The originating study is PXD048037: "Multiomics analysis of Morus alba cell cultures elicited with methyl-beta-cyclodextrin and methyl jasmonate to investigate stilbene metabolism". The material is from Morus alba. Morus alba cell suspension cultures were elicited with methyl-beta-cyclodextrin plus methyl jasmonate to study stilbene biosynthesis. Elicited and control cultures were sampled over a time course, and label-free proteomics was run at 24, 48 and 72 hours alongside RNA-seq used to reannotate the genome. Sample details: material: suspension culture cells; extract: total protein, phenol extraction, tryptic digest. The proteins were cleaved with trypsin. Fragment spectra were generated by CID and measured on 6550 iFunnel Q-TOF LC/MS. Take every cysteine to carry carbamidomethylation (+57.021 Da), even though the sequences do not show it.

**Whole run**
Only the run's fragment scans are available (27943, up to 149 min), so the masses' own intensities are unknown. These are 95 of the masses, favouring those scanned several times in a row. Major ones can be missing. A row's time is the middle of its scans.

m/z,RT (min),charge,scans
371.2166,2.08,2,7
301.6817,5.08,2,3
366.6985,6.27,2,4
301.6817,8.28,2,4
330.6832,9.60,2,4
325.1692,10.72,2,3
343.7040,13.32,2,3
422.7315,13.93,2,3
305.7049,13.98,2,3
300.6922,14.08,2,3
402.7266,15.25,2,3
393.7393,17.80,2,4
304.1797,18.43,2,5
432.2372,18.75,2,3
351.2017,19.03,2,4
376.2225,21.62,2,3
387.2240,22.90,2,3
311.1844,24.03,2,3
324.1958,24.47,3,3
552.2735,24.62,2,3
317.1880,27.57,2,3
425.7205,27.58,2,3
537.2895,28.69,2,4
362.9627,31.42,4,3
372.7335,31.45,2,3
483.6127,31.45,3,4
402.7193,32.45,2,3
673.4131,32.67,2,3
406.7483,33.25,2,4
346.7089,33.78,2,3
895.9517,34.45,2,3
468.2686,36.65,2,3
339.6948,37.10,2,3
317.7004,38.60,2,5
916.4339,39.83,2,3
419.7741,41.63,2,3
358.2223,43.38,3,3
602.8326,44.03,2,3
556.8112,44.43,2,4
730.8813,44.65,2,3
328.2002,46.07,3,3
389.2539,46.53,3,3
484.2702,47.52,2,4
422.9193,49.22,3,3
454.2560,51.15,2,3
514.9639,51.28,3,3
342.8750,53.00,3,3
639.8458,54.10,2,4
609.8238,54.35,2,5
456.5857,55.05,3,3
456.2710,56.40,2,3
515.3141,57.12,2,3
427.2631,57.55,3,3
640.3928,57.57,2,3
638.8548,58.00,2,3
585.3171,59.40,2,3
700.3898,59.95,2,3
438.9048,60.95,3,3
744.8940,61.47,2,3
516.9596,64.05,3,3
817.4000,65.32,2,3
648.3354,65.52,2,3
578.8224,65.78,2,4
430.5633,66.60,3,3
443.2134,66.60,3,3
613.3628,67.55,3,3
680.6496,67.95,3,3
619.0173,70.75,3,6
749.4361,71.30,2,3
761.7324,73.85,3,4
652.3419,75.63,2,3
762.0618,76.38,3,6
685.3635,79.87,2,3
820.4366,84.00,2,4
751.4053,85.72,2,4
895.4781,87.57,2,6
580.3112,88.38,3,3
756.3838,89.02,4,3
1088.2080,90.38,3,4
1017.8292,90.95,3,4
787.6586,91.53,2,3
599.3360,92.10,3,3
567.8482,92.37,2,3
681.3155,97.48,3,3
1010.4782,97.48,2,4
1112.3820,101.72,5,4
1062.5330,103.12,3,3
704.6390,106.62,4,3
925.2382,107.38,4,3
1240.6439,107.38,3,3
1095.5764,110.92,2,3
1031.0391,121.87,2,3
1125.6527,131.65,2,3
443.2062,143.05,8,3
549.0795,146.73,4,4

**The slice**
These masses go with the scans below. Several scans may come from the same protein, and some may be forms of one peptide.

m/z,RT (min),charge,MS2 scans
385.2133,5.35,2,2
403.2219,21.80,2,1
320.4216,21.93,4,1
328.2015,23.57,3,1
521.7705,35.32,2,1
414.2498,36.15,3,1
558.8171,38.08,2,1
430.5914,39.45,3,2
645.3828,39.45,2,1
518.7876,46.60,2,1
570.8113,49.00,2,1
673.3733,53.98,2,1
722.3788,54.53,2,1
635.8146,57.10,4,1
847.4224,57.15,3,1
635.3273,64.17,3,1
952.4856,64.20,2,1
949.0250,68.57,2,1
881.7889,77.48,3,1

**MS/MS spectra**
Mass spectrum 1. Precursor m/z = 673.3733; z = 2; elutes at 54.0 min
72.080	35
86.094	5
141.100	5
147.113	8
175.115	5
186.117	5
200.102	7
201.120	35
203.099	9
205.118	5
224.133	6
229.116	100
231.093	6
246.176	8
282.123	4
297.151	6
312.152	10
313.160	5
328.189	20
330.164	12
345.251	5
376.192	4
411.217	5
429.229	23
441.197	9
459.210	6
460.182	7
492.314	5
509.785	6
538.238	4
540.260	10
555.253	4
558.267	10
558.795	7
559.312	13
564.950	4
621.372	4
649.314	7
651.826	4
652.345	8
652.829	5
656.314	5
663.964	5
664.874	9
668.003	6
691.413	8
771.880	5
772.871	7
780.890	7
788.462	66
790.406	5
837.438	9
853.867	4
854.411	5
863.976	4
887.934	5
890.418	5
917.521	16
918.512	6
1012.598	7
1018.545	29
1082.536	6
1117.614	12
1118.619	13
Proposed sequence: VEVTEPAQFVVK
Match confidence: 0.99
Explained peaks:
72.080: imm. V
147.113: y1
200.102: int AQ
201.120: a2
229.116: b2
246.176: y2
297.151: int PAQ
312.152: int EVT-H2O
328.189: b3
330.164: int EVT
345.251: y3
411.217: b4-H2O
429.229: b4
492.314: y4
509.785: y9++
540.260: b5-H2O
558.267: b5
559.312: y10++
691.413: y6
788.462: y7
854.411: b8
917.521: y8
1018.545: y9
1082.536: b10-H2O
1117.614: y10
1118.619: y10 13C

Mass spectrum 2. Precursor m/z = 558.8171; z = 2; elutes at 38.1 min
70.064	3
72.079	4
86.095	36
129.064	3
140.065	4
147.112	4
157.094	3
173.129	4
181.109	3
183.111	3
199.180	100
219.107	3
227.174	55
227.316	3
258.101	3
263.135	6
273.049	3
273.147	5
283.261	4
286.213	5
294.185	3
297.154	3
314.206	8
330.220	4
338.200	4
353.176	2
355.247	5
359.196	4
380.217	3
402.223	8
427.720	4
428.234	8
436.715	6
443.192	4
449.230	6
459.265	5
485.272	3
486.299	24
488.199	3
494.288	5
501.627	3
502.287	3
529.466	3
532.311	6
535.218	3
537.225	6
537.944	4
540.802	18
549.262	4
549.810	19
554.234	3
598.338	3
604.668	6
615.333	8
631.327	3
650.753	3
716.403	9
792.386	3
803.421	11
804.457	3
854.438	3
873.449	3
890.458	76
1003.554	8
Proposed sequence: LLSSTEPTLR
Match confidence: 0.99
Explained peaks:
70.064: imm. P
86.095: imm. L/I
199.180: a2
227.174: b2
286.213: a3
314.206: b3
402.223: y7++
486.299: y4
502.287: b5
549.810: precursor-H2O++
631.327: b6
716.403: y6
803.421: y7
890.458: y8
1003.554: y9

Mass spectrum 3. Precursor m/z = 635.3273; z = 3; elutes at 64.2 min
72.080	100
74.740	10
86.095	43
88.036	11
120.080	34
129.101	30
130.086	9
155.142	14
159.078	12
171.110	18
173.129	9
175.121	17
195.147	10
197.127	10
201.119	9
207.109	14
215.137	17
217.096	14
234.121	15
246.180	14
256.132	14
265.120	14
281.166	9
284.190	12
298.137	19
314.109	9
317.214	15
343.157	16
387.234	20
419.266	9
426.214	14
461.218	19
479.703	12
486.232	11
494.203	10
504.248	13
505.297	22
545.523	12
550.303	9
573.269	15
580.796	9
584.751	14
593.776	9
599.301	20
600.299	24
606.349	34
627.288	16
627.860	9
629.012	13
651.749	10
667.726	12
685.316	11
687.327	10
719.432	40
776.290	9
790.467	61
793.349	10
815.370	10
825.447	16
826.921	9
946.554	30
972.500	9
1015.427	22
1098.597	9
Proposed sequence: FSVSTYSDAGVALTSTAVK
Match confidence: 0.99
Explained peaks:
72.080: imm. V
86.095: imm. L/I
120.080: imm. F
129.101: y1-H2O
130.086: y1-NH3
171.110: int VA
197.127: int LT-H2O
207.109: a2
215.137: int LT
217.096: b2-H2O
246.180: y2
265.120: int TY
317.214: y3
504.248: b5-H2O
505.297: y5
606.349: y6
685.316: b6
719.432: y7
790.467: y8
826.921: y17-NH3++
946.554: y10
1015.427: b10

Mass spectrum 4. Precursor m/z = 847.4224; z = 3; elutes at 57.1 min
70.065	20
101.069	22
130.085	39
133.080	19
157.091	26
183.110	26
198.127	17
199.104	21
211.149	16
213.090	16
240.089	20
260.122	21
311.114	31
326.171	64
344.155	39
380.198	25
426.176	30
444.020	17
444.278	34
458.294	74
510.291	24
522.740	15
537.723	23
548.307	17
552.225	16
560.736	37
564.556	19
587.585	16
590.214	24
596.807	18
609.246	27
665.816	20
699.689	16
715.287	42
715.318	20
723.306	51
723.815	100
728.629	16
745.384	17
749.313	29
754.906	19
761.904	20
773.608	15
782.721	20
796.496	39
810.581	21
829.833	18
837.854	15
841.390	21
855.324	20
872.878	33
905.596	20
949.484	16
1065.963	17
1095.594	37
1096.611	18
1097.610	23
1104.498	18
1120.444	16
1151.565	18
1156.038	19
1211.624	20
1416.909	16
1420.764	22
Proposed sequence: [Acetyl]-MHSQNHQQSPLDPSDPQLPTIK
Match confidence: 0.60
Explained peaks:
70.065: imm. P
101.069: imm. Q
130.085: y1-NH3
311.114: b2
326.171: int PLD
344.155: int QQS
458.294: y4
548.307: y10++
552.225: b9-NH3++
560.736: b9++
596.807: y11-H2O++
609.246: b10++
723.306: b12++
745.384: y14-H2O++
796.496: y7
841.390: precursor-H2O+++
872.878: b15++
1095.594: y10
1120.444: b9
1420.764: y13

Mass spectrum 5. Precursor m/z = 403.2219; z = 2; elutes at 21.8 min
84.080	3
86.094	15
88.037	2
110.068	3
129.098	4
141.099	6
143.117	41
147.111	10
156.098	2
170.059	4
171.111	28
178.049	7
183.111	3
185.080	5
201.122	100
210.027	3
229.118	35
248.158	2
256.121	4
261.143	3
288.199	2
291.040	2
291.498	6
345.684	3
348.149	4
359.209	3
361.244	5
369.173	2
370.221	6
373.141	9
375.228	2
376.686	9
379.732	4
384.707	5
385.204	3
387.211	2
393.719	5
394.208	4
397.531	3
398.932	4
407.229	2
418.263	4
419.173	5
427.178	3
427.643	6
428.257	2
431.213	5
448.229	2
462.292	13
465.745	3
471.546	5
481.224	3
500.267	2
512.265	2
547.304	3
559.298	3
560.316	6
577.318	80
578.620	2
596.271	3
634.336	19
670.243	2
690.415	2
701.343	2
Proposed sequence: DIDTITK
Match confidence: 0.90
Explained peaks:
84.080: imm. K-NH3
86.094: imm. L/I
147.111: y1
201.122: a2
229.118: b2
248.158: y2
361.244: y3
394.208: precursor-H2O++
427.178: b4-H2O
431.213: int DTIT
462.292: y4
577.318: y5

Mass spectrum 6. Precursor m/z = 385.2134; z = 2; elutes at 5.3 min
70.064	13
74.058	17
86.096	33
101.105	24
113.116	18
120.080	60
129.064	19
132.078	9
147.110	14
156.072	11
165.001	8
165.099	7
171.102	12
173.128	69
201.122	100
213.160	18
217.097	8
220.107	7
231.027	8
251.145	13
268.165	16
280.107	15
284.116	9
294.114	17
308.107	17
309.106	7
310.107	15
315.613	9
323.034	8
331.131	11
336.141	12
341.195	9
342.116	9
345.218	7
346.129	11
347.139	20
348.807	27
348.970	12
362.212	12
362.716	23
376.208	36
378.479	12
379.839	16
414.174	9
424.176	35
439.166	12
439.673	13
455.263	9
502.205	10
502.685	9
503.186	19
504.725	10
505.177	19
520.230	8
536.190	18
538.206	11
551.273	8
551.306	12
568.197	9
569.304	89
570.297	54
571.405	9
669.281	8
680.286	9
Proposed sequence: not identified

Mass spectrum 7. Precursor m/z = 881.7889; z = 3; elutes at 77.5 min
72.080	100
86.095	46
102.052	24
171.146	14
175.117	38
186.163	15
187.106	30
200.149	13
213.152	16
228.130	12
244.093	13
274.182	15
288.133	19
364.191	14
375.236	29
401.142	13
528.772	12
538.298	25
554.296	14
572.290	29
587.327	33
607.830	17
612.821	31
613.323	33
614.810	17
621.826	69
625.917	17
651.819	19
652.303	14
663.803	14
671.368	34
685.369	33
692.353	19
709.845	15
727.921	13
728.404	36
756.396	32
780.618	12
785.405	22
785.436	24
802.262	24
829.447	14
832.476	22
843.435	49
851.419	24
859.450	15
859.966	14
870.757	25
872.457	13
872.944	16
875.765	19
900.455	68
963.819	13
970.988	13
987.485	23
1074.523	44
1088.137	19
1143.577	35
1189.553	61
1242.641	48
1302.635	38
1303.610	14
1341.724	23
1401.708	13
Proposed sequence: SVMLRPGSSDLVVLDSSGSAFYTVR
Match confidence: 0.99
Explained peaks:
72.080: imm. V
86.095: imm. L/I
175.117: y1
187.106: b2
375.236: y3
538.298: y4
572.290: b11++
587.327: b5
612.821: b12-H2O++
613.323: b12-NH3++
621.826: b12++
651.819: y12++
671.368: b13++
685.369: y5
692.353: y13-H2O++
756.396: y6
785.405: b15++
843.435: y7
872.457: b17++
900.455: y8
970.988: b20-H2O++
987.485: y9
1074.523: y10
1143.577: b11
1189.553: y11
1242.641: b12
1302.635: y12
1341.724: b13
1401.708: y13

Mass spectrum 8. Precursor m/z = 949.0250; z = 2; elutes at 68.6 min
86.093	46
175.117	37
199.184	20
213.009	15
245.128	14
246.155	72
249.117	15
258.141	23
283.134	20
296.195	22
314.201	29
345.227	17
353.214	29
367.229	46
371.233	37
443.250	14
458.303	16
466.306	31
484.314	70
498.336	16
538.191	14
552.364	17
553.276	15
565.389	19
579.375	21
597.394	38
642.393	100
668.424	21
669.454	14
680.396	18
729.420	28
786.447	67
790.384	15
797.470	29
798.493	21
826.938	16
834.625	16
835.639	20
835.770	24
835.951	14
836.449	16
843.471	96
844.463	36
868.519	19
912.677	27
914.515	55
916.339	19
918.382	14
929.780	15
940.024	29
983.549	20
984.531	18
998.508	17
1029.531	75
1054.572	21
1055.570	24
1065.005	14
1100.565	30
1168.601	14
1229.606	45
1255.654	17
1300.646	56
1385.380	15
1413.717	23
Proposed sequence: LISAVIAEADAGGSPSLVAR
Match confidence: 0.99
Explained peaks:
86.093: imm. L/I
175.117: y1
199.184: a2
246.155: y2
296.195: b3-H2O
345.227: y3
367.229: b4-H2O
458.303: y4
466.306: b5-H2O
484.314: b5
579.375: b6-H2O
597.394: b6
642.393: y6
668.424: b7
729.420: y7
786.447: y8
797.470: b8
826.938: y18-H2O++
835.951: y18++
836.449: y18++ 13C
843.471: y9
868.519: b9
914.515: y10
940.024: precursor-H2O++
983.549: b10
1029.531: y11
1054.572: b11
1055.570: b11 13C
1100.565: y12
1168.601: b13
1229.606: y13
1255.654: b14
1300.646: y14
1413.717: y15

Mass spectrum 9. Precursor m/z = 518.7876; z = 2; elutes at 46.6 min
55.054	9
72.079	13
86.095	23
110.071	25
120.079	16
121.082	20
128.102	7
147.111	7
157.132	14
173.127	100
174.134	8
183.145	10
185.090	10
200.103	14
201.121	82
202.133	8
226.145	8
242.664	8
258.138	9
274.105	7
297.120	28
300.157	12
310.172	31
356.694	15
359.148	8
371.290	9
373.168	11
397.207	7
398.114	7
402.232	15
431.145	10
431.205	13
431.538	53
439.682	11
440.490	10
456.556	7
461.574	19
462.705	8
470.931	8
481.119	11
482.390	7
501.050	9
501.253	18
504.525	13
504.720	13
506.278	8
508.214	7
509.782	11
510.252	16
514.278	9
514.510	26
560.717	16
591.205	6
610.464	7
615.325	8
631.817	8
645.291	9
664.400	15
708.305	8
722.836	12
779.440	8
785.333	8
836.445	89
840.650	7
Proposed sequence: SIGDVAAIYK
Match confidence: 0.98
Explained peaks:
72.079: imm. V
86.095: imm. L/I
147.111: y1
173.127: a2
201.121: b2
258.138: b3
310.172: y2
373.168: b4
509.782: precursor-H2O++
664.400: y6
836.445: y8

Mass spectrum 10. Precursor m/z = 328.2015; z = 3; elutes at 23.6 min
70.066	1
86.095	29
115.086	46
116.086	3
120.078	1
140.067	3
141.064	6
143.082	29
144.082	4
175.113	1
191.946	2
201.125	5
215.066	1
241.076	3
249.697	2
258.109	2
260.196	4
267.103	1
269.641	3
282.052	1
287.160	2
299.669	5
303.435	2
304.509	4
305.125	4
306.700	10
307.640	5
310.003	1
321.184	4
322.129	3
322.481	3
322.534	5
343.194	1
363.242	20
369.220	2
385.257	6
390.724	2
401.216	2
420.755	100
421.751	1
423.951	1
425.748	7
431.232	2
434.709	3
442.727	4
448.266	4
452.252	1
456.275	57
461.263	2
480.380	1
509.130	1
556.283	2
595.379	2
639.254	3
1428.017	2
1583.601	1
Proposed sequence: AADLARPLR
Match confidence: 0.90
Explained peaks:
70.066: imm. P
86.095: imm. L/I
115.086: a2
143.082: b2
258.109: b3
299.669: b6++
306.700: y5++
363.242: y6++
385.257: y3
420.755: y7++
456.275: y8++

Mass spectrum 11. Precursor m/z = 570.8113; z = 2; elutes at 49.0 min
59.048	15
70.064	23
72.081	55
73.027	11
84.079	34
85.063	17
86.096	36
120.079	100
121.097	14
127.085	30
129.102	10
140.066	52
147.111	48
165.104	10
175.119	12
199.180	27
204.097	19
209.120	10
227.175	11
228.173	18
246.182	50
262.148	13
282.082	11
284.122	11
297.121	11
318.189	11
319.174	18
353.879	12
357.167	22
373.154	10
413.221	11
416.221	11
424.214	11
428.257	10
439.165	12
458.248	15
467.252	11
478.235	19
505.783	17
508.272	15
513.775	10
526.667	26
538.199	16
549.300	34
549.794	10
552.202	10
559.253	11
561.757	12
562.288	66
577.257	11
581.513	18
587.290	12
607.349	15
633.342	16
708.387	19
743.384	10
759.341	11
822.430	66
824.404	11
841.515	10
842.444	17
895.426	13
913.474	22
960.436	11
Proposed sequence: FK[Carbamyl]NTVFDVK
Match confidence: 0.70
Could also be: [Carbamyl]-FKNTVFDVK (confidence 0.20)
Explained peaks for the first candidate:
72.081: imm. V
84.079: imm. K-NH3
120.079: imm. F
129.102: y1-H2O
147.111: y1
246.182: y2
319.174: b2
508.272: y4
562.288: precursor-NH3++
607.349: y5
633.342: b5
708.387: y6
822.430: y7
895.426: b7

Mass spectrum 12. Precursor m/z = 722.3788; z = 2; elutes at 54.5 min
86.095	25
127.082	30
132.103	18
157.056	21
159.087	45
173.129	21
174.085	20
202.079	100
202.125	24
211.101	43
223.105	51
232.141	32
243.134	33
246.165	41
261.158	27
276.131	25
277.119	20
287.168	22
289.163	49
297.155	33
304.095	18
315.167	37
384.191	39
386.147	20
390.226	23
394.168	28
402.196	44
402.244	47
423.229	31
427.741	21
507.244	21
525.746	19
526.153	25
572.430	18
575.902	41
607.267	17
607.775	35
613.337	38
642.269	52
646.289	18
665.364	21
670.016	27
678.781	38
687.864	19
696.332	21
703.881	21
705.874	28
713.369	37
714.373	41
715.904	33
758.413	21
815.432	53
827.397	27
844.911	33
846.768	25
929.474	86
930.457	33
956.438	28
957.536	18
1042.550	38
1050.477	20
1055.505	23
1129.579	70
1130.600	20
Proposed sequence: NSLSLNGQLDIGGR
Match confidence: 0.99
Explained peaks:
86.095: imm. L/I
174.085: a2
202.079: b2
232.141: y2
287.168: a3
289.163: y3
297.155: b3-H2O
315.167: b3
384.191: b4-H2O
402.196: b4
402.244: y4
613.337: y6-NH3
665.364: y13++
713.369: precursor-H2O++
758.413: y7
815.432: y8
929.474: y9
1042.550: y10
1129.579: y11

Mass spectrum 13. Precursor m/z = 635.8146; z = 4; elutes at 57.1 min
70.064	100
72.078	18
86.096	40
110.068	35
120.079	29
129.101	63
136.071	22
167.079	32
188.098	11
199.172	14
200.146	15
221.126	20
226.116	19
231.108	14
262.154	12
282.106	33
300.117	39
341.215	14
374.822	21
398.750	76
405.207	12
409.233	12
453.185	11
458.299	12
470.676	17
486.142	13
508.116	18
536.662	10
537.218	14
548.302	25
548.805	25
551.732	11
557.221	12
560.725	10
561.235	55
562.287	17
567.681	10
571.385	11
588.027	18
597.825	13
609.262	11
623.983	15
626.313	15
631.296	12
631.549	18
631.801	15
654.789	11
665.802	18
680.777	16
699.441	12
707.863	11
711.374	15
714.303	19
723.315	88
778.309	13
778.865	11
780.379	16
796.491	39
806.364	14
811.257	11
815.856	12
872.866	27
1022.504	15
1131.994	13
Proposed sequence: [Acetyl]-MHSQNHQQSPLDPSDPQLPTIK
Match confidence: 0.90
Explained peaks:
70.064: imm. P
86.096: imm. L/I
129.101: y1-H2O
226.116: int PQ
282.106: int DPS-H2O
300.117: int DPS
341.215: y6-H2O++
398.750: y7++
453.185: b7++
458.299: y4
548.302: y10++
548.805: y10++ 13C
551.732: b9-H2O++
560.725: b9++
571.385: y5
609.262: b10++
631.296: precursor-H2O++++
631.549: precursor-NH3++++
631.801: precursor-NH3++++ 13C
665.802: b11++
699.441: y6
714.303: b12-H2O++
723.315: b12++
796.491: y7
806.364: b14-H2O++
872.866: b15++
1131.994: b20-H2O++

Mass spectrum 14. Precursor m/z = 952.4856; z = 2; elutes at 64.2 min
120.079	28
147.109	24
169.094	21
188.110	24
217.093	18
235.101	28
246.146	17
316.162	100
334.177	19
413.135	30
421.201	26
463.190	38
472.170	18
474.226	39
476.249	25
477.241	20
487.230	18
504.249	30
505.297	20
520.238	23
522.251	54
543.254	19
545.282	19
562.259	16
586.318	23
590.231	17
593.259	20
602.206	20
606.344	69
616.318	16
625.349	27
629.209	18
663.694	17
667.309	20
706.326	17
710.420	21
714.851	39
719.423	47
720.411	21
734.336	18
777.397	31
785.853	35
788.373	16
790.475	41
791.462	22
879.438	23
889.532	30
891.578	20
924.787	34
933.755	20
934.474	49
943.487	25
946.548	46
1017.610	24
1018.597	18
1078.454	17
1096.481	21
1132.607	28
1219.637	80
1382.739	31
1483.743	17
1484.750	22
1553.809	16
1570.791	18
Same neutral mass as scan 3, in a different charge state and at about the same time. Recurring here: that scan's y5, y6, y7, y8 and y10.
Proposed sequence: FSVSTYSDAGVALTSTAVK
Match confidence: 0.99
Explained peaks:
120.079: imm. F
217.093: b2-H2O
316.162: b3-H2O
334.177: b3
421.201: b4
504.249: b5-H2O
505.297: y5
522.251: b5
606.344: y6
667.309: b6-H2O
719.423: y7
777.397: y16-NH3++
790.475: y8
889.532: y9
943.487: precursor-H2O++
946.548: y10
1017.610: y11
1096.481: b11-H2O
1132.607: y12
1219.637: y13
1382.739: y14
1483.743: y15
1484.750: y15 13C
1570.791: y16

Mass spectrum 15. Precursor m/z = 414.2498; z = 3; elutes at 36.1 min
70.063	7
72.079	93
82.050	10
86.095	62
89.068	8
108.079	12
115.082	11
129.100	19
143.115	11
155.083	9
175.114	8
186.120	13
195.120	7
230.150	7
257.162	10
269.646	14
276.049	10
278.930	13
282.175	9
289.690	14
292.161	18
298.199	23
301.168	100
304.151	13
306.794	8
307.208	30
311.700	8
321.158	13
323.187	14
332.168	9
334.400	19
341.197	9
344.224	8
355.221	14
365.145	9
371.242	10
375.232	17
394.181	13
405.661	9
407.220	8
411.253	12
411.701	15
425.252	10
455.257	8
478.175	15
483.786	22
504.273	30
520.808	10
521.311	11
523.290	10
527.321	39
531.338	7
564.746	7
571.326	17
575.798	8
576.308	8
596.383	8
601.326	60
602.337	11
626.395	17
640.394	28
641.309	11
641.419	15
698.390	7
Proposed sequence: VTKPTIPESIR
Match confidence: 0.99
Explained peaks:
70.063: imm. P
72.079: imm. V
86.095: imm. L/I
230.150: int TK
292.161: y5-H2O++
301.168: y5++
311.700: b6-H2O++
375.232: y3
504.273: y4
520.808: y9++
521.311: y9++ 13C
527.321: b5
571.326: y10++
601.326: y5
640.394: b6

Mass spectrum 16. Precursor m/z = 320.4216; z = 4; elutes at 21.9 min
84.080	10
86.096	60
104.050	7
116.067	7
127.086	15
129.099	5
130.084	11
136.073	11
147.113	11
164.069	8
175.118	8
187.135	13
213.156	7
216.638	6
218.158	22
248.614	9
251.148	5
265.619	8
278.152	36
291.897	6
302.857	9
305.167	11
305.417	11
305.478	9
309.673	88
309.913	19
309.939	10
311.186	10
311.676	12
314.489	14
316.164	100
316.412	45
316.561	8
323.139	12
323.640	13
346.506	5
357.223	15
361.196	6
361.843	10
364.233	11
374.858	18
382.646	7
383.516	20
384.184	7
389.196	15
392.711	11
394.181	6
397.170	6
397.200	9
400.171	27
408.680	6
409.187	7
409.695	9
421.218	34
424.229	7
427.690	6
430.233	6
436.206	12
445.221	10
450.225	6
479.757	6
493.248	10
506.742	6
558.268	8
Proposed sequence: IHIVK[Carbamyl]DHDMK
Match confidence: 0.85
Explained peaks:
84.080: imm. K-NH3
86.096: imm. L/I
104.050: imm. M
147.113: y1
251.148: b2
265.619: y4++
278.152: y2
316.164: precursor-NH3++++
316.412: precursor-NH3++++ 13C
323.139: y5++
364.233: b3
389.196: y9+++
400.171: y6-NH3++
408.680: y6++
558.268: b9-NH3++

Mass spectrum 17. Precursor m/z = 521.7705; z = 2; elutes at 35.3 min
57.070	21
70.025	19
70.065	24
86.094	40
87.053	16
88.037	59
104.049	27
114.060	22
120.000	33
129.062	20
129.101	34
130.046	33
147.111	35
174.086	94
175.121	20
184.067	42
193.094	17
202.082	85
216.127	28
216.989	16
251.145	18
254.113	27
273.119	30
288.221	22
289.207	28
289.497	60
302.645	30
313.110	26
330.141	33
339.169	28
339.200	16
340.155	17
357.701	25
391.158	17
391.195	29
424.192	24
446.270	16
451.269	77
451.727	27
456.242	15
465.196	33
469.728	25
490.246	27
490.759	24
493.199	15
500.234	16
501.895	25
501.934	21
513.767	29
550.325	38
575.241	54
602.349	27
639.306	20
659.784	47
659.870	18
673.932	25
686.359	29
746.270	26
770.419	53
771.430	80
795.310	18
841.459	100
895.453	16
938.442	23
Proposed sequence: NSAGYVYLR
Match confidence: 0.99
Explained peaks:
86.094: imm. L/I
174.086: a2
175.121: y1
202.082: b2
273.119: b3
313.110: b4-NH3
330.141: b4
391.195: int AGYV
451.269: y3
456.242: y8-NH3++
493.199: b5
550.325: y4
575.241: b6-NH3
770.419: y6
841.459: y7

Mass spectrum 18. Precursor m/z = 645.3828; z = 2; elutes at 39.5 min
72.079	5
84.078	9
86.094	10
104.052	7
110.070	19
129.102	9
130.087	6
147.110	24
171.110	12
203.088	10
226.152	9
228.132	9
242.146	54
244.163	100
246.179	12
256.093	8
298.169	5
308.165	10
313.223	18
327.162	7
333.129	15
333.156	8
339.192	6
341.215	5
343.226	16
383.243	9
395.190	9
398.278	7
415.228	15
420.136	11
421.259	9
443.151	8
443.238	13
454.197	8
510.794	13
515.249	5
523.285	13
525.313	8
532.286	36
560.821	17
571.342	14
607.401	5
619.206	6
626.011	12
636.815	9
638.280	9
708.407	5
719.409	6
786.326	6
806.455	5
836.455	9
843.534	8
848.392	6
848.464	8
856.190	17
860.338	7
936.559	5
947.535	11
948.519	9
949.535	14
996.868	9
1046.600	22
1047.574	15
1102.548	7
Proposed sequence: LGAVLQHEVVPK
Match confidence: 0.99
Explained peaks:
72.079: imm. V
86.094: imm. L/I
110.070: imm. H
129.102: y1-H2O
130.087: y1-NH3
147.110: y1
171.110: b2
226.152: y2-H2O
228.132: int GAV
242.146: b3
244.163: y2
313.223: a4
341.215: b4
343.226: y3
571.342: y5
708.407: y6
719.409: b7
836.455: y7
848.464: b8
947.535: b9
949.535: y8
1046.600: b10

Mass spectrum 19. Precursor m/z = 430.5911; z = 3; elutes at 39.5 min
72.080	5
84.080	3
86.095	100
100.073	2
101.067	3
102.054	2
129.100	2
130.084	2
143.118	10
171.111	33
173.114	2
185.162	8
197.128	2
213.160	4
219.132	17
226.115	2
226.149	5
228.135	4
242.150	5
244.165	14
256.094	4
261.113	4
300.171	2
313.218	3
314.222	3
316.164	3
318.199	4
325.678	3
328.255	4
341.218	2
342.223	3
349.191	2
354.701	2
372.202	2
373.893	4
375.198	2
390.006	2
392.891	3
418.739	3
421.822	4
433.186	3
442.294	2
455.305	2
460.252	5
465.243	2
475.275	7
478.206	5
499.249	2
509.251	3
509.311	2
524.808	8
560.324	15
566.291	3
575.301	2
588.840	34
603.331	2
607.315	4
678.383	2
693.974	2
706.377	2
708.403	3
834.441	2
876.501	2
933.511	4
Same neutral mass as scan 18, at another charge and at about the same time. Recurring here: that scan's b2, b3, b4, y2 and y6.
Proposed sequence: LGAVLQHEVVPK
Match confidence: 0.99
Explained peaks:
72.080: imm. V
84.080: imm. K-NH3
86.095: imm. L/I
102.054: imm. E
129.100: y1-H2O
130.084: y1-NH3
143.118: a2
171.111: b2
197.128: int VP
213.160: int VL
228.135: int GAV
242.150: b3
244.165: y2
341.218: b4
354.701: y6++
418.739: y7++
442.294: y4
465.243: int HEVV
475.275: y8++
524.808: y9++
560.324: y10++
588.840: y11++
708.403: y6

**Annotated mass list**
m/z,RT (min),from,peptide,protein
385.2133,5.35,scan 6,unassigned,-
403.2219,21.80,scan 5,DIDTITK,ATP synthase subunit O (W9QMG5)
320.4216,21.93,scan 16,IHIVK[Carbamyl]DHDMK,UspA domain-containing protein (W9SF43)
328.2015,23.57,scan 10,AADLARPLR,UspA domain-containing protein (W9SF43)
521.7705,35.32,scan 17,NSAGYVYLR,RNA-binding protein 39 (W9S5F8)
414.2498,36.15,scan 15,VTKPTIPESIR,Band 7 domain-containing protein (W9QNV7)
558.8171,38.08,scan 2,LLSSTEPTLR,Fumarylacetoacetase (W9QM42)
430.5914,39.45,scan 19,LGAVLQHEVVPK,Mitochondrial outer membrane protein porin 2 (W9RIY9)
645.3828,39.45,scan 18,LGAVLQHEVVPK,Mitochondrial outer membrane protein porin 2 (W9RIY9)
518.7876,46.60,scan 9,SIGDVAAIYK,Mitochondrial outer membrane protein porin 2 (W9RIY9)
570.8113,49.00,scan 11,FK[Carbamyl]NTVFDVK (site uncertain),Mitochondrial outer membrane protein porin 2 (W9RIY9)
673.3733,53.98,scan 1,VEVTEPAQFVVK,Single-stranded DNA binding protein Ssb-like OB fold domain-containing protein (W9R7A6)
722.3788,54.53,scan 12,NSLSLNGQLDIGGR,RNA-binding protein 39 (W9S5F8)
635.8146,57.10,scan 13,[Acetyl]-MHSQNHQQSPLDPSDPQLPTIK,UspA domain-containing protein (W9SF43)
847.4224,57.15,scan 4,[Acetyl]-MHSQNHQQSPLDPSDPQLPTIK (uncertain),"UspA domain-containing protein (W9SF43), if the peptide is right"
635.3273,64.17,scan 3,FSVSTYSDAGVALTSTAVK,Mitochondrial outer membrane protein porin 2 (W9RIY9)
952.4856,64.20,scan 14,FSVSTYSDAGVALTSTAVK,Mitochondrial outer membrane protein porin 2 (W9RIY9)
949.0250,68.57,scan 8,LISAVIAEADAGGSPSLVAR,Far upstream element-binding protein 3 (W9RG82)
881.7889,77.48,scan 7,SVMLRPGSSDLVVLDSSGSAFYTVR,NHL repeat-containing protein 2 (W9RD48)

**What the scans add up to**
- Scans 3, 9, 11, 14, 18 and 19: 4 peptides of Mitochondrial outer membrane protein porin 2 (L484_009397, W9RIY9, Morus notabilis). These scans cover residues 29-47, 52-70 and 237-248 of its 276 residues.
- Scans 10, 13 and 16: 3 peptides of UspA domain-containing protein (L484_000044, W9SF43, Morus notabilis). These scans cover residues 1-22, 144-152 and 160-169 of its 285 residues. Scan 4 may belong here too.
- Scans 12 and 17: 2 peptides of RNA-binding protein 39 (L484_008358, W9S5F8, Morus notabilis). These scans cover residues 249-262 and 426-434 of its 811 residues.